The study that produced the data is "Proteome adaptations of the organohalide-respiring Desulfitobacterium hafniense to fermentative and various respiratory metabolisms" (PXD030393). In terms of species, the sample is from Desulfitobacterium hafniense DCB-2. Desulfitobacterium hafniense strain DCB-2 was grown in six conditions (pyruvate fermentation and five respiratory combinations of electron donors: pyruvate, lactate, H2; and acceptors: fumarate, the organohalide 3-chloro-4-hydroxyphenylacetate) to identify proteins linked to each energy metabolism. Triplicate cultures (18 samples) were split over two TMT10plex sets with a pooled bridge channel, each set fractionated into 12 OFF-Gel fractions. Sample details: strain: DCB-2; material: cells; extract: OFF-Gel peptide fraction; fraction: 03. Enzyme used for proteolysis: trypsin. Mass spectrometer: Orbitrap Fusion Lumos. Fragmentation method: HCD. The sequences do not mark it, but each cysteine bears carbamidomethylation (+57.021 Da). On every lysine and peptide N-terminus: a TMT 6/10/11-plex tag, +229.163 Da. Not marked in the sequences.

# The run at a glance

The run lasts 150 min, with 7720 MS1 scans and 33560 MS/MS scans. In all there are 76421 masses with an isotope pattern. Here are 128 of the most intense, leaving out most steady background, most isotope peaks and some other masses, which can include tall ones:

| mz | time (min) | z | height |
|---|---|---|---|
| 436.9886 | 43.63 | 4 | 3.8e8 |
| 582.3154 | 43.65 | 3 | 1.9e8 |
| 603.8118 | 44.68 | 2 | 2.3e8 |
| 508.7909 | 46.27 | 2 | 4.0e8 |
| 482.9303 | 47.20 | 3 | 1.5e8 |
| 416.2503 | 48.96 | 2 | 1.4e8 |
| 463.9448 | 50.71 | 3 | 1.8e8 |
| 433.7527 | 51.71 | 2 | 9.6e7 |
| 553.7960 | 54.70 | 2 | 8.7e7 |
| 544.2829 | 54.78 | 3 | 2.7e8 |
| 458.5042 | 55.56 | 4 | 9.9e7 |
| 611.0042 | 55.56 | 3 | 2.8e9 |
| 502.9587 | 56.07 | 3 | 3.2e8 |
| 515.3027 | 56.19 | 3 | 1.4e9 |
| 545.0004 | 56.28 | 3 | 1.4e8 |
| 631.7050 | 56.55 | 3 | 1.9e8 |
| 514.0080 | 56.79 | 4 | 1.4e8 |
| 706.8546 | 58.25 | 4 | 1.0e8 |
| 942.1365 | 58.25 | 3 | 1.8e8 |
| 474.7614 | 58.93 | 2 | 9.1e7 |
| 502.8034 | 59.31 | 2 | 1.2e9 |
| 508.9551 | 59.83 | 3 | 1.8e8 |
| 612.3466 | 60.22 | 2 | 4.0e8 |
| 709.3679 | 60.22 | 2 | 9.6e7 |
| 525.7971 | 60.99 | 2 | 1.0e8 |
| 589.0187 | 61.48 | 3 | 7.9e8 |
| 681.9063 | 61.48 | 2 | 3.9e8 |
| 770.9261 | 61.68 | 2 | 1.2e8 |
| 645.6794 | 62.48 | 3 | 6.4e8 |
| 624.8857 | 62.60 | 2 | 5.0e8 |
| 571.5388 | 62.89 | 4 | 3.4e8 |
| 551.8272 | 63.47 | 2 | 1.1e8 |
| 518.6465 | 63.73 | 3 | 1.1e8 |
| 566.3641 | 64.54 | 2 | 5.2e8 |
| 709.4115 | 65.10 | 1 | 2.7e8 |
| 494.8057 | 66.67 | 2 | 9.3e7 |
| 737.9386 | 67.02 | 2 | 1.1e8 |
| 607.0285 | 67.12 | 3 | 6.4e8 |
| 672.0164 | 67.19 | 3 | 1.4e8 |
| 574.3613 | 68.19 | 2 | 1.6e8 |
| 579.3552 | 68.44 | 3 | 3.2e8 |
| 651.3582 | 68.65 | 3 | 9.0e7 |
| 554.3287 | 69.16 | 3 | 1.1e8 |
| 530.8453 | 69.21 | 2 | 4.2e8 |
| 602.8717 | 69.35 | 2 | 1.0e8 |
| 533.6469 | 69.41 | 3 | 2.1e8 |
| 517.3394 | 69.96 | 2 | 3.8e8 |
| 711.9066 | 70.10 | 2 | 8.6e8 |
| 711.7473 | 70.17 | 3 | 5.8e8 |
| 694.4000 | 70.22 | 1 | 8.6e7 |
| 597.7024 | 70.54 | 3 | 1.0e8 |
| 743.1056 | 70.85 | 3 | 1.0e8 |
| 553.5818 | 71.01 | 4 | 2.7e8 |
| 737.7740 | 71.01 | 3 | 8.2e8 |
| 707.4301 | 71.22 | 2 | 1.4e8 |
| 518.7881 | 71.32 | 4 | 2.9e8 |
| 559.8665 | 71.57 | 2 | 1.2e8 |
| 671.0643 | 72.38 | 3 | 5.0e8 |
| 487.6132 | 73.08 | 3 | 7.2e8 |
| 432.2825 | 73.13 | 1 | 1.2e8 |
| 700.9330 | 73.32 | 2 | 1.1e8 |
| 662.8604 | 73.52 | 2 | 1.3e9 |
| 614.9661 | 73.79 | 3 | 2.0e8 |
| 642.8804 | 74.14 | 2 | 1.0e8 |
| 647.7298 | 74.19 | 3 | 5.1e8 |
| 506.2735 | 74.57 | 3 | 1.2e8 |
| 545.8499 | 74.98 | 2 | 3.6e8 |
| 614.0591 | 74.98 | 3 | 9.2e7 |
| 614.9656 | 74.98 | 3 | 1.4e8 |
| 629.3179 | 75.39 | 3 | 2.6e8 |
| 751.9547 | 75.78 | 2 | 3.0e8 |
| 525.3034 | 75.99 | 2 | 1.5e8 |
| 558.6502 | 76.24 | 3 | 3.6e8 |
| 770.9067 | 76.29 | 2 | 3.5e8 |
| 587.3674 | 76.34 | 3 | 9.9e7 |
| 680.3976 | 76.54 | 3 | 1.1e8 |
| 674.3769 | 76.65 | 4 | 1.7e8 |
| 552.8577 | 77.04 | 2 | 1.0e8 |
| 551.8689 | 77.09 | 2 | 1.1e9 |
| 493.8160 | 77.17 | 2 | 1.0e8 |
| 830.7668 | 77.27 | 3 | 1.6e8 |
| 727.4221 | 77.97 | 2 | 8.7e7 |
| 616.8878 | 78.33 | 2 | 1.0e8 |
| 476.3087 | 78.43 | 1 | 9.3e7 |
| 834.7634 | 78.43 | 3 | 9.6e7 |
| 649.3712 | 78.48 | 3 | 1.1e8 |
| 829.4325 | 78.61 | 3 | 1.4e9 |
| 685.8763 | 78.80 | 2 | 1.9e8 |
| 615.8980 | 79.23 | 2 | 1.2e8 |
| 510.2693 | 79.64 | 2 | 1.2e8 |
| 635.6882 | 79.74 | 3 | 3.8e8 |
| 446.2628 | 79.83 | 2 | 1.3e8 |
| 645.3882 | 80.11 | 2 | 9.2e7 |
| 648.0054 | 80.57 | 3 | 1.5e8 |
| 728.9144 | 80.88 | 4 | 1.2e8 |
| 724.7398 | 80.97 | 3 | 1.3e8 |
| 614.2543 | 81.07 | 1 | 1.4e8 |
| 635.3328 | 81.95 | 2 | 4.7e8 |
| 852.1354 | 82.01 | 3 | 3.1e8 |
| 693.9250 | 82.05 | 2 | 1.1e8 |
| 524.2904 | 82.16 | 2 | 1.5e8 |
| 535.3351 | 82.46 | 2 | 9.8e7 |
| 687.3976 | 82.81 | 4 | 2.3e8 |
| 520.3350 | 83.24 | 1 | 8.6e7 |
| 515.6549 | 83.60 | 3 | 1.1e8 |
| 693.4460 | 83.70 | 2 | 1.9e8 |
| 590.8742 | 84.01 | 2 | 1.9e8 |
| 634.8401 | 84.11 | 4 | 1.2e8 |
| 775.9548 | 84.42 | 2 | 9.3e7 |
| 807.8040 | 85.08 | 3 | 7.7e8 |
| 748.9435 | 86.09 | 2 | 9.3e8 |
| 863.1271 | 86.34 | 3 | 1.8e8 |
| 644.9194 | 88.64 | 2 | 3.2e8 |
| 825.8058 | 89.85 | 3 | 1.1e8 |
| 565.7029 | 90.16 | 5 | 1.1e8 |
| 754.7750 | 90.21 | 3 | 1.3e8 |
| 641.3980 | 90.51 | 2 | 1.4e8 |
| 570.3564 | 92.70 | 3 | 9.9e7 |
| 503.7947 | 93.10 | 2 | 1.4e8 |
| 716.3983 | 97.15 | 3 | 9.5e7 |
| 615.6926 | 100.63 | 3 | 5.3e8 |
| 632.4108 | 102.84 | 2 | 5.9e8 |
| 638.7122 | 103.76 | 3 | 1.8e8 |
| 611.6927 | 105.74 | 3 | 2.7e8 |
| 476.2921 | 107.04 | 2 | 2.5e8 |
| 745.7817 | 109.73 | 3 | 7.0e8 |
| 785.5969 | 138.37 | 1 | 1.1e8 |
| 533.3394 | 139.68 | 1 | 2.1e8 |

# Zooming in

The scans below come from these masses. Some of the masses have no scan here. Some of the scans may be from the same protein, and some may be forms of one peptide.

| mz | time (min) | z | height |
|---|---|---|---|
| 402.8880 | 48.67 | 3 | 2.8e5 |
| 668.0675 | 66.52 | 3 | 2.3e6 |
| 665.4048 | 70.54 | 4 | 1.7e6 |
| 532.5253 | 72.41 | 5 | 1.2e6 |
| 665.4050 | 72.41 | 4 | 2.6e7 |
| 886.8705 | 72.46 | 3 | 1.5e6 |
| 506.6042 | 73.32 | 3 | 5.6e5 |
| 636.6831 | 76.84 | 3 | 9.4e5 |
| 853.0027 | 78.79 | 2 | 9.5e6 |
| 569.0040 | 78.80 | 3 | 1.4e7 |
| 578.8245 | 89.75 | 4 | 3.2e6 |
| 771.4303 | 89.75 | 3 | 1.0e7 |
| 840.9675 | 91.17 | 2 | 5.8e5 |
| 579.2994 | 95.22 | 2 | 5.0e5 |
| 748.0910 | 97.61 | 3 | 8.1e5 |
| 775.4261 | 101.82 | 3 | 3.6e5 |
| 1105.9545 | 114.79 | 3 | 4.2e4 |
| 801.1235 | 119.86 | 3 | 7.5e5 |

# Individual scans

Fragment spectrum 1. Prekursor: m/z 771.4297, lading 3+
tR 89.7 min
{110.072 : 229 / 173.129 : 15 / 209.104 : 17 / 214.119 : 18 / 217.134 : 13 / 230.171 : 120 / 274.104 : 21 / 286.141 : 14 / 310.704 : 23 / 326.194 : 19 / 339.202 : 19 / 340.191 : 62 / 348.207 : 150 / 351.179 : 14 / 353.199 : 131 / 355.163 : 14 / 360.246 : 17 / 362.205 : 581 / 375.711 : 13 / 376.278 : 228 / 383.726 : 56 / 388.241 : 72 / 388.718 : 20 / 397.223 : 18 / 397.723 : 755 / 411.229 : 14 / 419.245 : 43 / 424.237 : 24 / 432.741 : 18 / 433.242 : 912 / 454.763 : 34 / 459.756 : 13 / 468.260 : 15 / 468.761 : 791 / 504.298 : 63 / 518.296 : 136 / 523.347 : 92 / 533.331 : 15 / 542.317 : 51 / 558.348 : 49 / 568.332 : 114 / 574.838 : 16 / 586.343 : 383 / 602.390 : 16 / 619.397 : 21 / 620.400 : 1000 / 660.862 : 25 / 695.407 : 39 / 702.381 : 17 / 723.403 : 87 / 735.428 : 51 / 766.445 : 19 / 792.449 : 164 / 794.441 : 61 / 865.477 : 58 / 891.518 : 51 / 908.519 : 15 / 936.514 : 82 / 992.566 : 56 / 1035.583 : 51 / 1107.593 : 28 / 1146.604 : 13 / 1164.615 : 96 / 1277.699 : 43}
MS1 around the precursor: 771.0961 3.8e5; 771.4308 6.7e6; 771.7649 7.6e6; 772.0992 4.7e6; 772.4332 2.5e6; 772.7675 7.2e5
Ions assigned: 110.072 (immonium H), 209.104 (int(HA)), 214.119 (int(AAA)), 230.171 (whole tag), 274.104 (int(GDT)), 286.141 (int(IGD)), 310.704 (y3++), 351.179 (int(HAAA)), 353.199 (b5-H2O++), 360.246 (a2), 362.205 (b5++), 376.278 (y1), 388.241 (b2), 388.718 (b6-H2O++), 397.723 (b6++), 424.237 (b7-H2O++), 433.242 (b7++), 459.756 (b8-H2O++), 468.761 (b8++), 518.296 (b9++), 523.347 (y2), 558.348 (a4), 568.332 (b4-H2O), 574.838 (b10++), 586.343 (b4), 602.390 (y3-H2O), 620.400 (y3), 660.862 (b12++), 695.407 (a5), 702.381 (b13-H2O++), 723.403 (b5), 735.428 (y4), 766.445 (a6), 792.449 (y5), 794.441 (b6), 865.477 (b7), 891.518 (y6), 908.519 (a8), 936.514 (b8), 992.566 (y7), 1035.583 (b9), 1107.593 (y8), 1146.604 (y9-H2O), 1164.615 (y9), 1277.699 (y10)
Hits: {"GTPTHAAAVIGDTVGDPFK": "99%"}

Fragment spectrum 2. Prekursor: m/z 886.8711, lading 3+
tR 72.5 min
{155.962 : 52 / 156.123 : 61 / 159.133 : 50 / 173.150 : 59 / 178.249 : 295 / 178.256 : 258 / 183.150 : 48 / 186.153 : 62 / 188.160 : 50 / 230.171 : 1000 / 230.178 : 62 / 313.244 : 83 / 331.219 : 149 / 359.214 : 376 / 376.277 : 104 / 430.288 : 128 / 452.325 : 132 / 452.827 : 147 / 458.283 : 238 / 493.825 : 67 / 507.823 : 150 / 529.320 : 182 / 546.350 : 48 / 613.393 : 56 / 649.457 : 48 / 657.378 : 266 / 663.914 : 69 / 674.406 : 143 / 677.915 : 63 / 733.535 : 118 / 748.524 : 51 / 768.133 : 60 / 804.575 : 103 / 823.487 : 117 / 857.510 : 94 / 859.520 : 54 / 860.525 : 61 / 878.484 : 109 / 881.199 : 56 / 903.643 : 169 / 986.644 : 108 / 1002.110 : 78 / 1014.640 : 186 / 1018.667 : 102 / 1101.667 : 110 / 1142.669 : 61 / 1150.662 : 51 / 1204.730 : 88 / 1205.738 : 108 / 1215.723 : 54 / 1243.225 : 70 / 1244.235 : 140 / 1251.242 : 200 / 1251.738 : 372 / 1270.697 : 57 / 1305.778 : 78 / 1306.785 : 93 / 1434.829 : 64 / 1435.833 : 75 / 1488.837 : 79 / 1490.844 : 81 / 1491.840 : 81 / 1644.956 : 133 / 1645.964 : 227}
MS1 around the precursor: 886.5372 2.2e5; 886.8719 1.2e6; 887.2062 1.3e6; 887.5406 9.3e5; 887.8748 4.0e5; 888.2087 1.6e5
Ions assigned: 230.171 (whole tag), 331.219 (a1), 359.214 (b1), 376.277 (y1), 430.288 (a2), 452.325 (y4++), 452.827 (y4++ 13C), 458.283 (b2), 507.823 (b5++), 529.320 (b3), 657.378 (b4), 733.535 (y2), 804.575 (y3), 878.484 (b12++), 881.199 (prec-NH3+++), 903.643 (y4), 986.644 (a5), 1014.640 (b5), 1018.667 (y5), 1204.730 (y7), 1205.738 (y7 13C), 1305.778 (y8), 1306.785 (y8 13C), 1434.829 (y9), 1435.833 (y9 13C), 1644.956 (y11), 1645.964 (y11 13C)
Hits: {"EVAQKPIETGEDVAKK": "99%"}

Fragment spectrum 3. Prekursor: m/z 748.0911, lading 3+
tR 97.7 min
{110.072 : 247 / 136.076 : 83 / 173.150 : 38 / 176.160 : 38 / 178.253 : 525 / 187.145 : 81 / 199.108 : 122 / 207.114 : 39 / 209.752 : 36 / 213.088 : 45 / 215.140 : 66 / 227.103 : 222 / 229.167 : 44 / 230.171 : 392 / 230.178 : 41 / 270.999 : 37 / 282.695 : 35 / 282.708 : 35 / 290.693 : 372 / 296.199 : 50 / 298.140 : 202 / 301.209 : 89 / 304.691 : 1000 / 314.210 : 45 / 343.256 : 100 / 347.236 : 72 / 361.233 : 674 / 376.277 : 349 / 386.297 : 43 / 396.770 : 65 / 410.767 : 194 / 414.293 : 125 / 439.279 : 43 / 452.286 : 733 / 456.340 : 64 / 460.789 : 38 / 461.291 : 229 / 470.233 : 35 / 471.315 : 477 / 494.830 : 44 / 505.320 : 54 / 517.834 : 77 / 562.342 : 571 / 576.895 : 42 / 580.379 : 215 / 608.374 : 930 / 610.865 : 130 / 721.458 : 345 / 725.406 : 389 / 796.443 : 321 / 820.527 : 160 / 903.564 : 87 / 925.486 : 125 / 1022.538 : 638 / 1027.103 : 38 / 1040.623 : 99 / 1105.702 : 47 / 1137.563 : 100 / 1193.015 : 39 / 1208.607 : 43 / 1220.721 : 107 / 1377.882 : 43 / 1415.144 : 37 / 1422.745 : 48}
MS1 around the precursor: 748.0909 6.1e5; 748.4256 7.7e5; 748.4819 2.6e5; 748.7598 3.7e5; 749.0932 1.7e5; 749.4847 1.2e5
Ions assigned: 110.072 (immonium H), 136.076 (immonium Y), 187.145 (int(TL-CO)), 199.108 (int(PE-CO)), 213.088 (int(DP)), 215.140 (int(TL)), 227.103 (int(PE)), 230.171 (whole tag), 296.199 (int(LVT-H2O)), 298.140 (int(PEA)), 301.209 (b1), 304.691 (b4++), 314.210 (int(LVT)), 361.233 (b5++), 376.277 (y1), 386.297 (a2), 410.767 (b6++), 414.293 (b2), 452.286 (b7-H2O++), 461.291 (b7++), 471.315 (b3), 505.320 (y2), 517.834 (b8++), 562.342 (y3), 580.379 (a4), 608.374 (b4), 610.865 (b10++), 721.458 (b5), 725.406 (y4), 796.443 (y5), 820.527 (b6), 903.564 (b7-H2O), 925.486 (y6), 1022.538 (y7), 1105.702 (b9), 1137.563 (y8), 1208.607 (y9), 1220.721 (b10), 1422.745 (y11)
Hits: {"ALGHLVTLADPEAYGEK": "99%"}

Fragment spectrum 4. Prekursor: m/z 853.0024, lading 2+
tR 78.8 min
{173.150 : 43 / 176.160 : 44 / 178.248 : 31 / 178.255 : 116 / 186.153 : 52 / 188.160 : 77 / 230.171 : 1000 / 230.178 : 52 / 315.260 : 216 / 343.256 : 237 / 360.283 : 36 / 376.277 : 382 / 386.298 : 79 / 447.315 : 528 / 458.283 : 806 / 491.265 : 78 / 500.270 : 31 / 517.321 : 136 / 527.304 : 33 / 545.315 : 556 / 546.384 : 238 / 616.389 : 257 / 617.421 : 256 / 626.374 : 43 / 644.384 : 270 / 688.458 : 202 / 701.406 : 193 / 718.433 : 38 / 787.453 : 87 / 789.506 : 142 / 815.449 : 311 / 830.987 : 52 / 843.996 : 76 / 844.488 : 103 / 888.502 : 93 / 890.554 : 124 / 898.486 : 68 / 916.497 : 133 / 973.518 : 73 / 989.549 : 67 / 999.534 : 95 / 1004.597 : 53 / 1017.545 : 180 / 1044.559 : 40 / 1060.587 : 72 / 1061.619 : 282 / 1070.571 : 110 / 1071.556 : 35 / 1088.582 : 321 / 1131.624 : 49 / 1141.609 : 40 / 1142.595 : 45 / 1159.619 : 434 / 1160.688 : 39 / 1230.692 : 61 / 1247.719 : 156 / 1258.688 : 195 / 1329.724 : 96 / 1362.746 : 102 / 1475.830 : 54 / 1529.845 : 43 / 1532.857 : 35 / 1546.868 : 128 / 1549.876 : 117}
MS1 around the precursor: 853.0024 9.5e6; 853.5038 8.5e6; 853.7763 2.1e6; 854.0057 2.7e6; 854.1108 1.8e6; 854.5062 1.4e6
Ions assigned: 230.171 (whole tag), 315.260 (a1), 343.256 (b1), 376.277 (y1), 447.315 (y2), 458.283 (b2), 517.321 (a3), 527.304 (b3-H2O), 545.315 (b3), 546.384 (y3), 616.389 (a4), 617.421 (y4), 626.374 (b4-H2O), 644.384 (b4), 688.458 (y5), 701.406 (b5), 787.453 (a6), 789.506 (y6), 815.449 (b6), 843.996 (prec-H2O++), 844.488 (prec-NH3++), 888.502 (a7), 890.554 (y7), 898.486 (b7-H2O), 916.497 (b7), 989.549 (a8), 999.534 (b8-H2O), 1004.597 (y8), 1017.545 (b8), 1060.587 (a9), 1061.619 (y9), 1070.571 (b9-H2O), 1071.556 (b9-NH3), 1088.582 (b9), 1131.624 (a10), 1141.609 (b10-H2O), 1142.595 (b10-NH3), 1159.619 (b10), 1160.688 (y10), 1230.692 (y11-NH3), 1247.719 (y11), 1258.688 (b11), 1329.724 (b12), 1362.746 (y12)
Hits: {"LDSVGNTTAAVAK": "99%"}

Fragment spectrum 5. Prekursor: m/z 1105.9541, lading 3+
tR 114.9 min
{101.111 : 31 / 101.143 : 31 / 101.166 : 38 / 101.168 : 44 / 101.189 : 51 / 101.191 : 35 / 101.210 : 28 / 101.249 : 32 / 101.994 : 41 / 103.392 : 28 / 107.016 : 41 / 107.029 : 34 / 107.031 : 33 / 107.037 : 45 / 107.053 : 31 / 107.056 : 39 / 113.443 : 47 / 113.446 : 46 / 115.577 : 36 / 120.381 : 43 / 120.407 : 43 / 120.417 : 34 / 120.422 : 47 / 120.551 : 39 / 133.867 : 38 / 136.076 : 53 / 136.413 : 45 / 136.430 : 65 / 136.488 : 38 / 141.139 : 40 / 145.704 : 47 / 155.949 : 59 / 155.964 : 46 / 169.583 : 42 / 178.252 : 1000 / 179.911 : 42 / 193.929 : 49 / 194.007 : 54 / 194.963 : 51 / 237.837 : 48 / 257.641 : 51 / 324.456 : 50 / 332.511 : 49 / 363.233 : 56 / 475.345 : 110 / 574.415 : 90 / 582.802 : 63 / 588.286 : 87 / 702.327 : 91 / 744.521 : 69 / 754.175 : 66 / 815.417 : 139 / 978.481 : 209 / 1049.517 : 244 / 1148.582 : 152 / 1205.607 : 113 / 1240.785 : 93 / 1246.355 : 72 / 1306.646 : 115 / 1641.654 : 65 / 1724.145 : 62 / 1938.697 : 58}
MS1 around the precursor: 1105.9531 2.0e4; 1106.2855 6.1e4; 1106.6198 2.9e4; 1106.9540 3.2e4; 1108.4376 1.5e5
Ions assigned: no assignments
Hits: unassigned

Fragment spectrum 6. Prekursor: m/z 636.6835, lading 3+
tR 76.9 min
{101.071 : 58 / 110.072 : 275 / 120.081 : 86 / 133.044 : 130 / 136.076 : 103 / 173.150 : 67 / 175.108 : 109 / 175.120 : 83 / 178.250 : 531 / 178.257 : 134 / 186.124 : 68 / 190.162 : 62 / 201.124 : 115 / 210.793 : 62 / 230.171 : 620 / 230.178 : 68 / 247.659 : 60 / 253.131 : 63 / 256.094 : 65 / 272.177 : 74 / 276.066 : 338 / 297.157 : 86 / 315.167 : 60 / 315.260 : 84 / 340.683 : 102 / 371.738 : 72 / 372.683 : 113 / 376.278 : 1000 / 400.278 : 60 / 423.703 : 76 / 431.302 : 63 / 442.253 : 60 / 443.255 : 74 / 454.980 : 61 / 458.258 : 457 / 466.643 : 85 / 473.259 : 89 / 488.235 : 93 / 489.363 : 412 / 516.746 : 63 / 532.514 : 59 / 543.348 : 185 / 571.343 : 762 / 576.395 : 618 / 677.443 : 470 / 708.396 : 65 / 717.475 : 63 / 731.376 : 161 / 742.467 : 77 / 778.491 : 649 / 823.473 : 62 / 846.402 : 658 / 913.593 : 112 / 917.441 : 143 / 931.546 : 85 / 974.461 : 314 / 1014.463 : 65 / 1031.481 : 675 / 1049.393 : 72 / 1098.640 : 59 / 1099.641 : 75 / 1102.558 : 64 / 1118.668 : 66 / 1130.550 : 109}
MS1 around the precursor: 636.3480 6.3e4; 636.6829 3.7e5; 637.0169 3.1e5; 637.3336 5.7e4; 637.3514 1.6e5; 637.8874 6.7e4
Ions assigned: 133.044 (immonium C(cam)), 201.124 (int(VT)), 230.171 (whole tag), 276.066 (int(CD)), 315.167 (int(GGVT)), 376.278 (y1), 458.258 (b3), 489.363 (y2), 543.348 (a4), 571.343 (b4), 576.395 (y3), 677.443 (y4), 731.376 (b5), 778.491 (y5), 846.402 (b6), 917.441 (b7), 974.461 (b8), 1014.463 (b9-NH3), 1031.481 (b9), 1102.558 (a10), 1130.550 (b10)
Hits: {"GNGICDAGGVTTSIK": "99%"}

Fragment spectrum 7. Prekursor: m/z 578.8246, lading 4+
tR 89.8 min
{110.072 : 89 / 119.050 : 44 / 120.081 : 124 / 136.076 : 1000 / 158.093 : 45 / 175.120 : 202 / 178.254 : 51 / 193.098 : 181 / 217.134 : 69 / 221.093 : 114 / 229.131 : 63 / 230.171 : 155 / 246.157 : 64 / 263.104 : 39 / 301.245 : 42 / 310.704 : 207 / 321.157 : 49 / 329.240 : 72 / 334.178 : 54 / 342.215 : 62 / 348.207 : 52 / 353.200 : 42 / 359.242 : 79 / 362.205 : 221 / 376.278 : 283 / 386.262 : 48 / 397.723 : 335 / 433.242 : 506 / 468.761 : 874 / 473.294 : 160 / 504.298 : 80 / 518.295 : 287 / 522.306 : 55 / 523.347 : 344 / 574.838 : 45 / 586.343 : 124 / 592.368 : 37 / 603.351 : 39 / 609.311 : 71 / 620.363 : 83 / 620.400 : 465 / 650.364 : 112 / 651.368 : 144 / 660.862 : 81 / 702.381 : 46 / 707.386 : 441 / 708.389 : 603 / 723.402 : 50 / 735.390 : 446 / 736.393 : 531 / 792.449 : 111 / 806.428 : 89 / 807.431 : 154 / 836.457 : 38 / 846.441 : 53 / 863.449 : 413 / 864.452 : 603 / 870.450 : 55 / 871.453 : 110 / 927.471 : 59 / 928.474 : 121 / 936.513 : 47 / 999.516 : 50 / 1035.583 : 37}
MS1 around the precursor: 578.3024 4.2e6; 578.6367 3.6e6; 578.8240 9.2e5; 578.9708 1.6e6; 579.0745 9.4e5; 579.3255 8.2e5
Same neutral mass as scan 1, in a different charge state and at about the same time. Recurring here: that scan's b9++, b10++, b12++, y1, y2, y3, y3++ and y5.
Ions assigned: 110.072 (immonium H), 120.081 (immonium F), 230.171 (whole tag), 310.704 (y3++), 353.200 (b5-H2O++), 362.205 (b5++), 376.278 (y1), 397.723 (b6++), 433.242 (b7++), 468.761 (b8++), 518.295 (b9++), 523.347 (y2), 574.838 (b10++), 586.343 (b4), 603.351 (b11++), 620.400 (y3), 660.862 (b12++), 702.381 (b13-H2O++), 723.402 (b5), 792.449 (y5), 936.513 (b8), 1035.583 (b9)
Hits: {"GTPTHAAAVIGDTVGDPFK": "99%"}
Apparently also in the isolation window: VGSFDAGYGAGYLAR/3 at m/z 578.30, with 175.120 (y1), 246.157 (y2), 359.242 (y3), 386.262 (b2), 473.294 (b3), 522.306 (y4), 620.363 (b4), 650.364 (y6), 707.386 (y7), 735.390 (b5), 806.428 (b6), 863.449 (b7), 870.450 (y8), 927.471 (y9)

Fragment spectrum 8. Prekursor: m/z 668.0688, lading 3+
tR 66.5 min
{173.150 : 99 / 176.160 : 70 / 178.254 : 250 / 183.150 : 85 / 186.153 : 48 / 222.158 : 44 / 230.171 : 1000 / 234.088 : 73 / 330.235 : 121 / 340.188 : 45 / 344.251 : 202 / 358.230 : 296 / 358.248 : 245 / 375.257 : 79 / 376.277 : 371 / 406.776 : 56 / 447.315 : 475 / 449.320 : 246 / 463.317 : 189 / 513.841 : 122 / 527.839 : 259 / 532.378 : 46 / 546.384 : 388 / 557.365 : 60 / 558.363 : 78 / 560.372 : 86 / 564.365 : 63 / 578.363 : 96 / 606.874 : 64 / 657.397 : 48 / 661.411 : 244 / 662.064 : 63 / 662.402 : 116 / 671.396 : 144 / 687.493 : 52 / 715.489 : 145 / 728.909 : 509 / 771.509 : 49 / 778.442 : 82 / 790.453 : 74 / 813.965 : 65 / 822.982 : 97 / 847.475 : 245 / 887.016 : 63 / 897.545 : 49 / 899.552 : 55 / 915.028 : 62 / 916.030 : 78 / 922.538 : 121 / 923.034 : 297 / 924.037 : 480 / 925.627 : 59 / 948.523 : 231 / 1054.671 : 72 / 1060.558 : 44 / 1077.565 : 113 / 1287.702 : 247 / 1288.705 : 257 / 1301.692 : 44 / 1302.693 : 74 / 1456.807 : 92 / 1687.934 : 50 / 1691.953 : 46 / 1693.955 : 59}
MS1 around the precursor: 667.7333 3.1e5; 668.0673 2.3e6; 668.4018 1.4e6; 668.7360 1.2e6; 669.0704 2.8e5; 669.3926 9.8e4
Ions assigned: 230.171 (whole tag), 330.235 (a1), 340.188 (int(PIE)), 358.230 (b1), 358.248 (b2++), 376.277 (y1), 406.776 (b3++), 447.315 (y2), 463.317 (b4++), 527.839 (b5++), 546.384 (y3), 578.363 (b6++), 606.874 (b7++), 661.411 (y4), 662.064 (prec-H2O+++), 662.402 (prec-H2O+++ 13C), 671.396 (b8++), 687.493 (a2), 715.489 (b2), 728.909 (b9++), 778.442 (b10++), 790.453 (y5), 813.965 (b11++), 822.982 (y11++), 847.475 (y6), 925.627 (b4), 948.523 (y7), 1054.671 (b5), 1077.565 (y8), 1287.702 (y10), 1288.705 (y10 13C), 1456.807 (b9)
Hits: {"QKPIETGEDVAK": "99%"}

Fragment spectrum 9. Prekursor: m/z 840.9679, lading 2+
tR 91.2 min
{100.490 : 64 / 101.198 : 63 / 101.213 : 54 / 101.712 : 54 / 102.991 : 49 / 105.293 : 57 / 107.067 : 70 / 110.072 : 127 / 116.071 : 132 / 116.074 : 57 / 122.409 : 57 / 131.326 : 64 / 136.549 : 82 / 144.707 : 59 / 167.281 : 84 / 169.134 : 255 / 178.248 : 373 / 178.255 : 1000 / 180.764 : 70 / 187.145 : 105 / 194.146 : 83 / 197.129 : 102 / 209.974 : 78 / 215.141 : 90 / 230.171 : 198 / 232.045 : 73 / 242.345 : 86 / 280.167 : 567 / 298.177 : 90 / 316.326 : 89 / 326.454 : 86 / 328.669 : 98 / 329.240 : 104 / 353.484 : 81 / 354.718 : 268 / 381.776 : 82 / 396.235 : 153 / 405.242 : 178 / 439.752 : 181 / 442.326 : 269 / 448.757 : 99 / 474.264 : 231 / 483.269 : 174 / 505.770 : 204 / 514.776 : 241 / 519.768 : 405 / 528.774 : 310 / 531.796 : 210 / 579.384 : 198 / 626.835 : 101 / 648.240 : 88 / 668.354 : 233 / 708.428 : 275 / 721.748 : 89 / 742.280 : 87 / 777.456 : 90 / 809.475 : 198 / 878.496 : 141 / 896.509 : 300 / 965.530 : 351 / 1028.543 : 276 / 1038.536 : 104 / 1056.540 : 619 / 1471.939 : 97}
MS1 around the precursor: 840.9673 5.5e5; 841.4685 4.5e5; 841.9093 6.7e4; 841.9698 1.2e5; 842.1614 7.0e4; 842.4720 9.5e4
Ions assigned: 110.072 (immonium H), 116.071 (y1), 197.129 (y2-H2O), 215.141 (y2), 230.171 (whole tag), 280.167 (int(PVT-H2O)), 298.177 (int(PVT)), 329.240 (b1), 439.752 (b6-H2O++), 442.326 (b2), 448.757 (b6++), 519.768 (b7-H2O++), 528.774 (b7++), 579.384 (b3), 626.835 (b9++), 668.354 (b10-H2O++), 708.428 (b4), 809.475 (b5), 878.496 (b6-H2O), 896.509 (b6), 1028.543 (a7), 1038.536 (b7-H2O), 1056.540 (b7)
Hits: {"VLHETSCPVTIVP": "99%"}

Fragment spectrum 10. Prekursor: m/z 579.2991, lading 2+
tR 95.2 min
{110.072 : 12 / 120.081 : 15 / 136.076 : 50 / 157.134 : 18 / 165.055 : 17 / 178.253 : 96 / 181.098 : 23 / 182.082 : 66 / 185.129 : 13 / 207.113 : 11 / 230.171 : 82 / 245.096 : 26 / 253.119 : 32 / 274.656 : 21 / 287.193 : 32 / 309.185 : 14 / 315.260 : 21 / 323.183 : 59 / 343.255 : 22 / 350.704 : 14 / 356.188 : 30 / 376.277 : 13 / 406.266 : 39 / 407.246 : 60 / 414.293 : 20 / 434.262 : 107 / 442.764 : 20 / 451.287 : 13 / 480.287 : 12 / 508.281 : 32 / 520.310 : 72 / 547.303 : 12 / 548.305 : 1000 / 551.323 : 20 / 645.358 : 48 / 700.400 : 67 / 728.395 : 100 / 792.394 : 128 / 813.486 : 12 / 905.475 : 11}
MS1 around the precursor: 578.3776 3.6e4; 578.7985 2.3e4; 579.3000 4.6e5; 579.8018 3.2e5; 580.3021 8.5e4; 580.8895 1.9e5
Ions assigned: 120.081 (immonium F), 136.076 (immonium Y), 157.134 (int(LA-CO)), 182.082 (y1), 185.129 (int(LA)), 230.171 (whole tag), 245.096 (int(PM[+15.9949])), 253.119 (y2), 287.193 (b1), 406.266 (a2), 434.262 (b2), 520.310 (a3), 547.303 (prec-CH4SO++), 548.305 (b3), 645.358 (b4), 728.395 (b5-CH4SO), 792.394 (b5), 905.475 (b6)
Hits: {"GFNPM[+15.9949]LAY": "99%"}

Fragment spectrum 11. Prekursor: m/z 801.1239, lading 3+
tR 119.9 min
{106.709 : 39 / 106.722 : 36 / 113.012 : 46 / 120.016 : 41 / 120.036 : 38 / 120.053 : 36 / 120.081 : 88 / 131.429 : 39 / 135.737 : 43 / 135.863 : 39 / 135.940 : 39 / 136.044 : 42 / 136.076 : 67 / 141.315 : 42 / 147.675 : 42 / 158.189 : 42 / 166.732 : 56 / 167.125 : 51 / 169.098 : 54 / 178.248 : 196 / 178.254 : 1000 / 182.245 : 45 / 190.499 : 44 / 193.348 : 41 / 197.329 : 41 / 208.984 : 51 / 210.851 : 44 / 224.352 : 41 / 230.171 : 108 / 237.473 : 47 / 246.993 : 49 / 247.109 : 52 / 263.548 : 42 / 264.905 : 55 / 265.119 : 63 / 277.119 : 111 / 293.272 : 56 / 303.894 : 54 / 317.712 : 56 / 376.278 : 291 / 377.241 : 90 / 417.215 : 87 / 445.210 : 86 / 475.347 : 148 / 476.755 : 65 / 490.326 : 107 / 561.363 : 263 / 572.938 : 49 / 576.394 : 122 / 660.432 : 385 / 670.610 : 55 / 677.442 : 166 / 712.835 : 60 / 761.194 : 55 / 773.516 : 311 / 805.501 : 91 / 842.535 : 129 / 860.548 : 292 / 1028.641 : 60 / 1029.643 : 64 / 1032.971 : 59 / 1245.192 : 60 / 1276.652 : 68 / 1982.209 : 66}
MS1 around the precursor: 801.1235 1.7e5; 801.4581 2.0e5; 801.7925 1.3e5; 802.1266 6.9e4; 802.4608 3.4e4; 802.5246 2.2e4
Ions assigned: 120.081 (immonium F), 136.076 (immonium Y), 169.098 (int(PA)), 230.171 (whole tag), 277.119 (int(FE)), 376.278 (y1), 377.241 (b1), 445.210 (int(PAFE)), 475.347 (y2), 490.326 (b2), 561.363 (b3), 576.394 (y3), 660.432 (b4), 677.442 (y4), 773.516 (b5), 805.501 (y5), 842.535 (b6-H2O), 860.548 (b6), 1028.641 (b8), 1029.643 (b8 13C)
Hits: {"FIAVLSPAFEYEQTTVK": "99%"}

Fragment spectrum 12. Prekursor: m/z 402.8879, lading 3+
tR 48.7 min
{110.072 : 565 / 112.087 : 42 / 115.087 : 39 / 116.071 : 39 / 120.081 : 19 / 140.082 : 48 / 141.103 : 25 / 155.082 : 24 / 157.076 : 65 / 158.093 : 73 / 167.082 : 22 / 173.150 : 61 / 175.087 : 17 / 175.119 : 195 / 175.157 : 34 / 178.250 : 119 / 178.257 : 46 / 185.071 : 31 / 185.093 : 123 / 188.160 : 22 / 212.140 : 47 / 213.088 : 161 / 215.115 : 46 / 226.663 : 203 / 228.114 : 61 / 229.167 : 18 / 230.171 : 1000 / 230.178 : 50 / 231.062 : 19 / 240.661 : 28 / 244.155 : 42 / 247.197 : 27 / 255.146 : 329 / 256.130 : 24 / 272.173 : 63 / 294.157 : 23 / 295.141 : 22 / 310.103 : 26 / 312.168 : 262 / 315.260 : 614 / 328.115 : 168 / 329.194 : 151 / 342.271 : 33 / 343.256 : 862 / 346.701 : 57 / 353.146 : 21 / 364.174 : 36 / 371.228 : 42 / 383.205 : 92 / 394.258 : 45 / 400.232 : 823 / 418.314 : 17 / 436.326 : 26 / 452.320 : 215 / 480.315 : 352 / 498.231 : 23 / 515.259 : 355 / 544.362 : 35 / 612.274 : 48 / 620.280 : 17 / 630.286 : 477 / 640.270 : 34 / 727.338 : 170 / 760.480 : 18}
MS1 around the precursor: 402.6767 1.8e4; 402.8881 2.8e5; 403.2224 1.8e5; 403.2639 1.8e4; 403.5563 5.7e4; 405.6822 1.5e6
Ions assigned: 110.072 (immonium H), 112.087 (immonium R-NH3), 155.082 (int(GP)), 158.093 (y1-NH3), 175.119 (y1), 185.093 (int(PD-CO)), 213.088 (int(PD)), 230.171 (whole tag), 231.062 (int(DD)), 240.661 (b2++), 255.146 (y2-NH3), 272.173 (y2), 312.168 (y3-NH3), 315.260 (a1), 328.115 (int(PDD)), 329.194 (y3), 343.256 (b1), 346.701 (b4++), 364.174 (y7++), 383.205 (y4-NH3), 400.232 (y4), 452.320 (a2), 480.315 (b2), 498.231 (y5-NH3), 515.259 (y5), 612.274 (y6-H2O), 630.286 (y6), 727.338 (y7)
Hits: {"IHPDDAGPR": "99%"}

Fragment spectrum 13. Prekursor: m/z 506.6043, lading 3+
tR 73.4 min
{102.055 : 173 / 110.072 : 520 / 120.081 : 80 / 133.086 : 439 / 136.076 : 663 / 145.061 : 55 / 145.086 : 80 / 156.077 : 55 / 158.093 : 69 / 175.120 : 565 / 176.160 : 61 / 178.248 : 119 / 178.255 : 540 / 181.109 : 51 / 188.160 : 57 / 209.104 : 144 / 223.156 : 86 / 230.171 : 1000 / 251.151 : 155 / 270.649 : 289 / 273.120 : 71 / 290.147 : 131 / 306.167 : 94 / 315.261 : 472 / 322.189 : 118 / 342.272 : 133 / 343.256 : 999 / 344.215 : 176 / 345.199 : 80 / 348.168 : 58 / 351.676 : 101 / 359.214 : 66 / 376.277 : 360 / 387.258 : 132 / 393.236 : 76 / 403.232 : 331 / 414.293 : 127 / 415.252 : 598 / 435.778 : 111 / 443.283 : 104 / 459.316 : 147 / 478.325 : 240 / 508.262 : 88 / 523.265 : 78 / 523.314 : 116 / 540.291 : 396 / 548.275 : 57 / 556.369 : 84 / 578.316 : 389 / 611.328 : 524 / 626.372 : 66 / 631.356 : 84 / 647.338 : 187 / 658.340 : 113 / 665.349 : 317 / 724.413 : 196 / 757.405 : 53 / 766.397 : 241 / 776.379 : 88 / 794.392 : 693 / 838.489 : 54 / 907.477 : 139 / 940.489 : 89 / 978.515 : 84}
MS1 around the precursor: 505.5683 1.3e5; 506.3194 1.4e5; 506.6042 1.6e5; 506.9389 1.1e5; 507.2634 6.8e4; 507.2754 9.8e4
Ions assigned: 102.055 (immonium E), 110.072 (immonium H), 136.076 (immonium Y), 158.093 (y1-NH3), 175.120 (y1), 181.109 (int(AH-CO)), 209.104 (int(AH)), 223.156 (int(HL-CO)), 230.171 (whole tag), 251.151 (int(HL)), 270.649 (y4++), 273.120 (y2-NH3), 290.147 (y2), 306.167 (y5++), 322.189 (int(LAH)), 344.215 (b1), 387.258 (a2), 403.232 (y3), 415.252 (b2), 523.265 (y4-NH3), 540.291 (y4), 578.316 (b3), 611.328 (y5), 647.338 (b4-H2O), 665.349 (b4), 724.413 (y6), 766.397 (a5), 776.379 (b5-H2O), 794.392 (b5), 907.477 (b6), 940.489 (y8), 978.515 (b7)
Hits: {"NAYSELAHLDR": "99%"}

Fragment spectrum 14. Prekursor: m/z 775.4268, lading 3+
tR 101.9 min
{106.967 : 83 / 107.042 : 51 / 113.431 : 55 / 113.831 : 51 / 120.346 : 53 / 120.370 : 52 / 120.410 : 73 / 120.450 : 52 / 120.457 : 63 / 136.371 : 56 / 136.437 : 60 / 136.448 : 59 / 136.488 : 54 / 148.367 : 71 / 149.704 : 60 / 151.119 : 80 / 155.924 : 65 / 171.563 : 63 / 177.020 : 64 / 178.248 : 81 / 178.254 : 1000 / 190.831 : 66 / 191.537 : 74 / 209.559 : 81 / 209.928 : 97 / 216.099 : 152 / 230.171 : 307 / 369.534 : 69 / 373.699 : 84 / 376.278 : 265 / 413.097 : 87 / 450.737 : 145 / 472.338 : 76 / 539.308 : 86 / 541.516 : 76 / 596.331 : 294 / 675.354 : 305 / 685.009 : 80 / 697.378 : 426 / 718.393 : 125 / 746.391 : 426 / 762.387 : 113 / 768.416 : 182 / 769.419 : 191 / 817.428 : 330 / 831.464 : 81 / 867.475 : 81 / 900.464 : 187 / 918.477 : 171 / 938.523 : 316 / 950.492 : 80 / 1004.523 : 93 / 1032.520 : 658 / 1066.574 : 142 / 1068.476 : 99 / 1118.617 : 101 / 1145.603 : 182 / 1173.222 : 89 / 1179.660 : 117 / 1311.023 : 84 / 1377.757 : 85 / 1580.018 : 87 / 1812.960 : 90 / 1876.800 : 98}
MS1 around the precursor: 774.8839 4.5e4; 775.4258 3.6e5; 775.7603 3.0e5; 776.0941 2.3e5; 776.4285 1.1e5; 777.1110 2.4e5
Ions assigned: 216.099 (int(TN)), 230.171 (whole tag), 376.278 (y1), 539.308 (y2), 596.331 (y3), 675.354 (b5), 697.378 (y4), 718.393 (a6), 746.391 (b6), 768.416 (y5), 769.419 (prec-H2O+++), 817.428 (b7), 900.464 (b8-H2O), 918.477 (b8), 938.523 (y7), 1004.523 (a9), 1032.520 (b9), 1066.574 (y8), 1145.603 (b10), 1179.660 (y9)
Hits: {"ASETGAATNIIQGLATGM[+31.9898]K": "90%"}

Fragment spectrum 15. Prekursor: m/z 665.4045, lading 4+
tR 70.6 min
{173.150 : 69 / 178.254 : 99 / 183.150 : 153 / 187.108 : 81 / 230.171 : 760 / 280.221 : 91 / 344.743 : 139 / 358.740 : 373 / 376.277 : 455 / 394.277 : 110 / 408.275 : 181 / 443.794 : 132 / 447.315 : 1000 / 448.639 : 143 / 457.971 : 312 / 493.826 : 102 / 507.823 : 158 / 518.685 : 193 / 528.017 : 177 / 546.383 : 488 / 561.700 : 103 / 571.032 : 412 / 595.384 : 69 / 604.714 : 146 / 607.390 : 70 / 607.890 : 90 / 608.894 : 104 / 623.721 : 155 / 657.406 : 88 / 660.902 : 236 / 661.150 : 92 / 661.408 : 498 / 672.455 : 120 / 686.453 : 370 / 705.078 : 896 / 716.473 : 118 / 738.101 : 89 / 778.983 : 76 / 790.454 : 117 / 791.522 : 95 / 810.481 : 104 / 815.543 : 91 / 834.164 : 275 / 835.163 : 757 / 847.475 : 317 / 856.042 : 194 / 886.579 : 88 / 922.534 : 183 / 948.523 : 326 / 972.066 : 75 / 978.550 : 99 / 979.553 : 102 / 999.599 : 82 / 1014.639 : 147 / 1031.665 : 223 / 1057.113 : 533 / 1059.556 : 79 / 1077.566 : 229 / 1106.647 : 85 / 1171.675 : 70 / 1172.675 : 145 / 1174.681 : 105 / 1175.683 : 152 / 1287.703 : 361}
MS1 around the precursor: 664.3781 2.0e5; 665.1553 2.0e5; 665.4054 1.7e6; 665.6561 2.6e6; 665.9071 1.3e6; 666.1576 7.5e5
Compared with scan 8, this peptide measures about 656.40 Da heavier. The peaks in common include scan 8's y2, y3, y4, y5, y6, y7, y8 and y10. Moved by the same mass, divided by the ion's charge: scan 8's b1 to 1014.639 (b5 here), b2++ to 686.453 (b6++ here), b4++ to 791.522 (b8++ here), b5++ to 856.042 (b9++ here), b8++ to 999.599 (b12++ here).
Ions assigned: 230.171 (whole tag), 358.740 (b2++), 376.277 (y1), 408.275 (b3++), 443.794 (b4++), 447.315 (y2), 457.971 (b6+++), 507.823 (b5++), 528.017 (b8+++), 546.383 (y3), 571.032 (b9+++), 604.714 (b10+++), 623.721 (b11+++), 660.902 (prec-H2O++++), 661.150 (prec-NH3++++), 661.408 (y4), 686.453 (b6++), 705.078 (b13+++), 716.473 (b2), 738.101 (b14+++), 790.454 (y5), 791.522 (b8++), 815.543 (b3), 847.475 (y6), 856.042 (b9++), 886.579 (b4), 922.534 (y13++), 948.523 (y7), 972.066 (y14++), 999.599 (b12++), 1014.639 (b5), 1057.113 (b13++), 1059.556 (y8-H2O), 1077.566 (y8), 1106.647 (b14++), 1287.703 (y10)
Hits: {"KEVAQKPIETGEDVAK": "99%"}

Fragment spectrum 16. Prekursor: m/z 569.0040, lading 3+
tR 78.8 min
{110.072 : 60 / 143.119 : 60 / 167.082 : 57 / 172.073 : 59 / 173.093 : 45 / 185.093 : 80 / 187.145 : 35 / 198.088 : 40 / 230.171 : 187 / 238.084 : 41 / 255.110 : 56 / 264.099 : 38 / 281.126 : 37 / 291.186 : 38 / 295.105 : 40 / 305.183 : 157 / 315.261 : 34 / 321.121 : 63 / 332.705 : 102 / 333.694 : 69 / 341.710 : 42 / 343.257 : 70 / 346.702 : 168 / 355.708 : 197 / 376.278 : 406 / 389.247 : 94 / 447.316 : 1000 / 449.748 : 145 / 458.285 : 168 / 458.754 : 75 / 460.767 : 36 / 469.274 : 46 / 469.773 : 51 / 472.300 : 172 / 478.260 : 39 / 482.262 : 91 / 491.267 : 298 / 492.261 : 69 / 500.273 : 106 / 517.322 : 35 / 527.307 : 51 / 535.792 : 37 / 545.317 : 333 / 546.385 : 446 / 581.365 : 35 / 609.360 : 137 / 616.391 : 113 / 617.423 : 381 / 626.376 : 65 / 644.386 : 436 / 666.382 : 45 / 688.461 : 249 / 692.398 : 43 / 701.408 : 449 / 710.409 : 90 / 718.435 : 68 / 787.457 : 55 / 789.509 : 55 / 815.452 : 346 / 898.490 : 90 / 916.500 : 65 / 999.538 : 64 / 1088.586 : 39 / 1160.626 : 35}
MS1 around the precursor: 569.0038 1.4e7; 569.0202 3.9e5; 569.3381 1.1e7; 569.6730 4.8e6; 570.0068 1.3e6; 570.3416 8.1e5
Same neutral mass as scan 4, in a different charge state and at about the same time. The peaks in common include scan 4's b7, b9, y1, y2, y3, y4, y5 and y6.
Ions assigned: 172.073 (int(GN)), 173.093 (int(TA)), 230.171 (whole tag), 315.261 (a1), 343.257 (b1), 376.278 (y1), 447.316 (y2), 458.285 (b2), 517.322 (a3), 527.307 (b3-H2O), 545.317 (b3), 546.385 (y3), 616.391 (a4), 617.423 (y4), 626.376 (b4-H2O), 644.386 (b4), 688.461 (y5), 701.408 (b5), 787.457 (a6), 789.509 (y6), 815.452 (b6), 898.490 (b7-H2O), 916.500 (b7), 999.538 (b8-H2O), 1088.586 (b9)
Hits: {"LDSVGNTTAAVAK": "99%"}

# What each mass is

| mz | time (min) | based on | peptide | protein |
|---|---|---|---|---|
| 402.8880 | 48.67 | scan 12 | IHPDDAGPR | Molybdopterin oxidoreductase (B8FQ28) |
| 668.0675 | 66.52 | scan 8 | QKPIETGEDVAK | Uncharacterized protein (B8FZM5) |
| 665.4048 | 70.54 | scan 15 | KEVAQKPIETGEDVAK | Uncharacterized protein (B8FZM5) |
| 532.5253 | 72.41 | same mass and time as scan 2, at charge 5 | EVAQKPIETGEDVAKK | Uncharacterized protein (B8FZM5) |
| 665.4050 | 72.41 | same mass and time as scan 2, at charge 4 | EVAQKPIETGEDVAKK | Uncharacterized protein (B8FZM5) |
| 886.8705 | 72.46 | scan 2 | EVAQKPIETGEDVAKK | Uncharacterized protein (B8FZM5) |
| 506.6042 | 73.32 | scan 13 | NAYSELAHLDR | hppA |
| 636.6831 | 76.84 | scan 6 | GNGICDAGGVTTSIK | Molybdopterin oxidoreductase (B8FQ28) |
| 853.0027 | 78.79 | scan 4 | LDSVGNTTAAVAK | hppA |
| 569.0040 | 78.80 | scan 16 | LDSVGNTTAAVAK | hppA |
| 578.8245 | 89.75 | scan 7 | GTPTHAAAVIGDTVGDPFK | hppA |
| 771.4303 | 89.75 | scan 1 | GTPTHAAAVIGDTVGDPFK | hppA |
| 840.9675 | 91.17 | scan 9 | VLHETSCPVTIVP | UspA domain protein (B8FX47) |
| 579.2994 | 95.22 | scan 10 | GFNPM[+15.9949]LAY | Molybdopterin oxidoreductase (B8FQ28) |
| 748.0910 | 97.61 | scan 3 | ALGHLVTLADPEAYGEK | topB |
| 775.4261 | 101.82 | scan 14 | ASETGAATNIIQGLATGM[+31.9898]K | hppA |
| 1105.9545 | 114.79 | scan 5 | unknown | - |
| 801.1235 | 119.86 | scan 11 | FIAVLSPAFEYEQTTVK | topB |

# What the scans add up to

- Scans 1, 4, 7, 13, 14 and 16: 4 peptides of Putative K(+)-stimulated pyrophosphate-energized sodium pump (hppA, B8FXV7). These scans cover residues 360-378, 450-462, 478-488 and 627-645 of its 671 residues.
- Scans 2, 8 and 15: 3 peptides of Uncharacterized protein (Dhaf_1039, B8FZM5). These scans cover residues 35-51 of its 92 residues.
- Scans 3 and 11: 2 peptides of DNA topoisomerase 3 (topB, B8FZ29). These scans cover residues 41-57 and 395-411 of its 729 residues.
- Scans 6, 10 and 12: 3 peptides of Molybdopterin oxidoreductase (Dhaf_3471, B8FQ28). These scans cover residues 427-441, 637-644 and 696-704 of its 778 residues.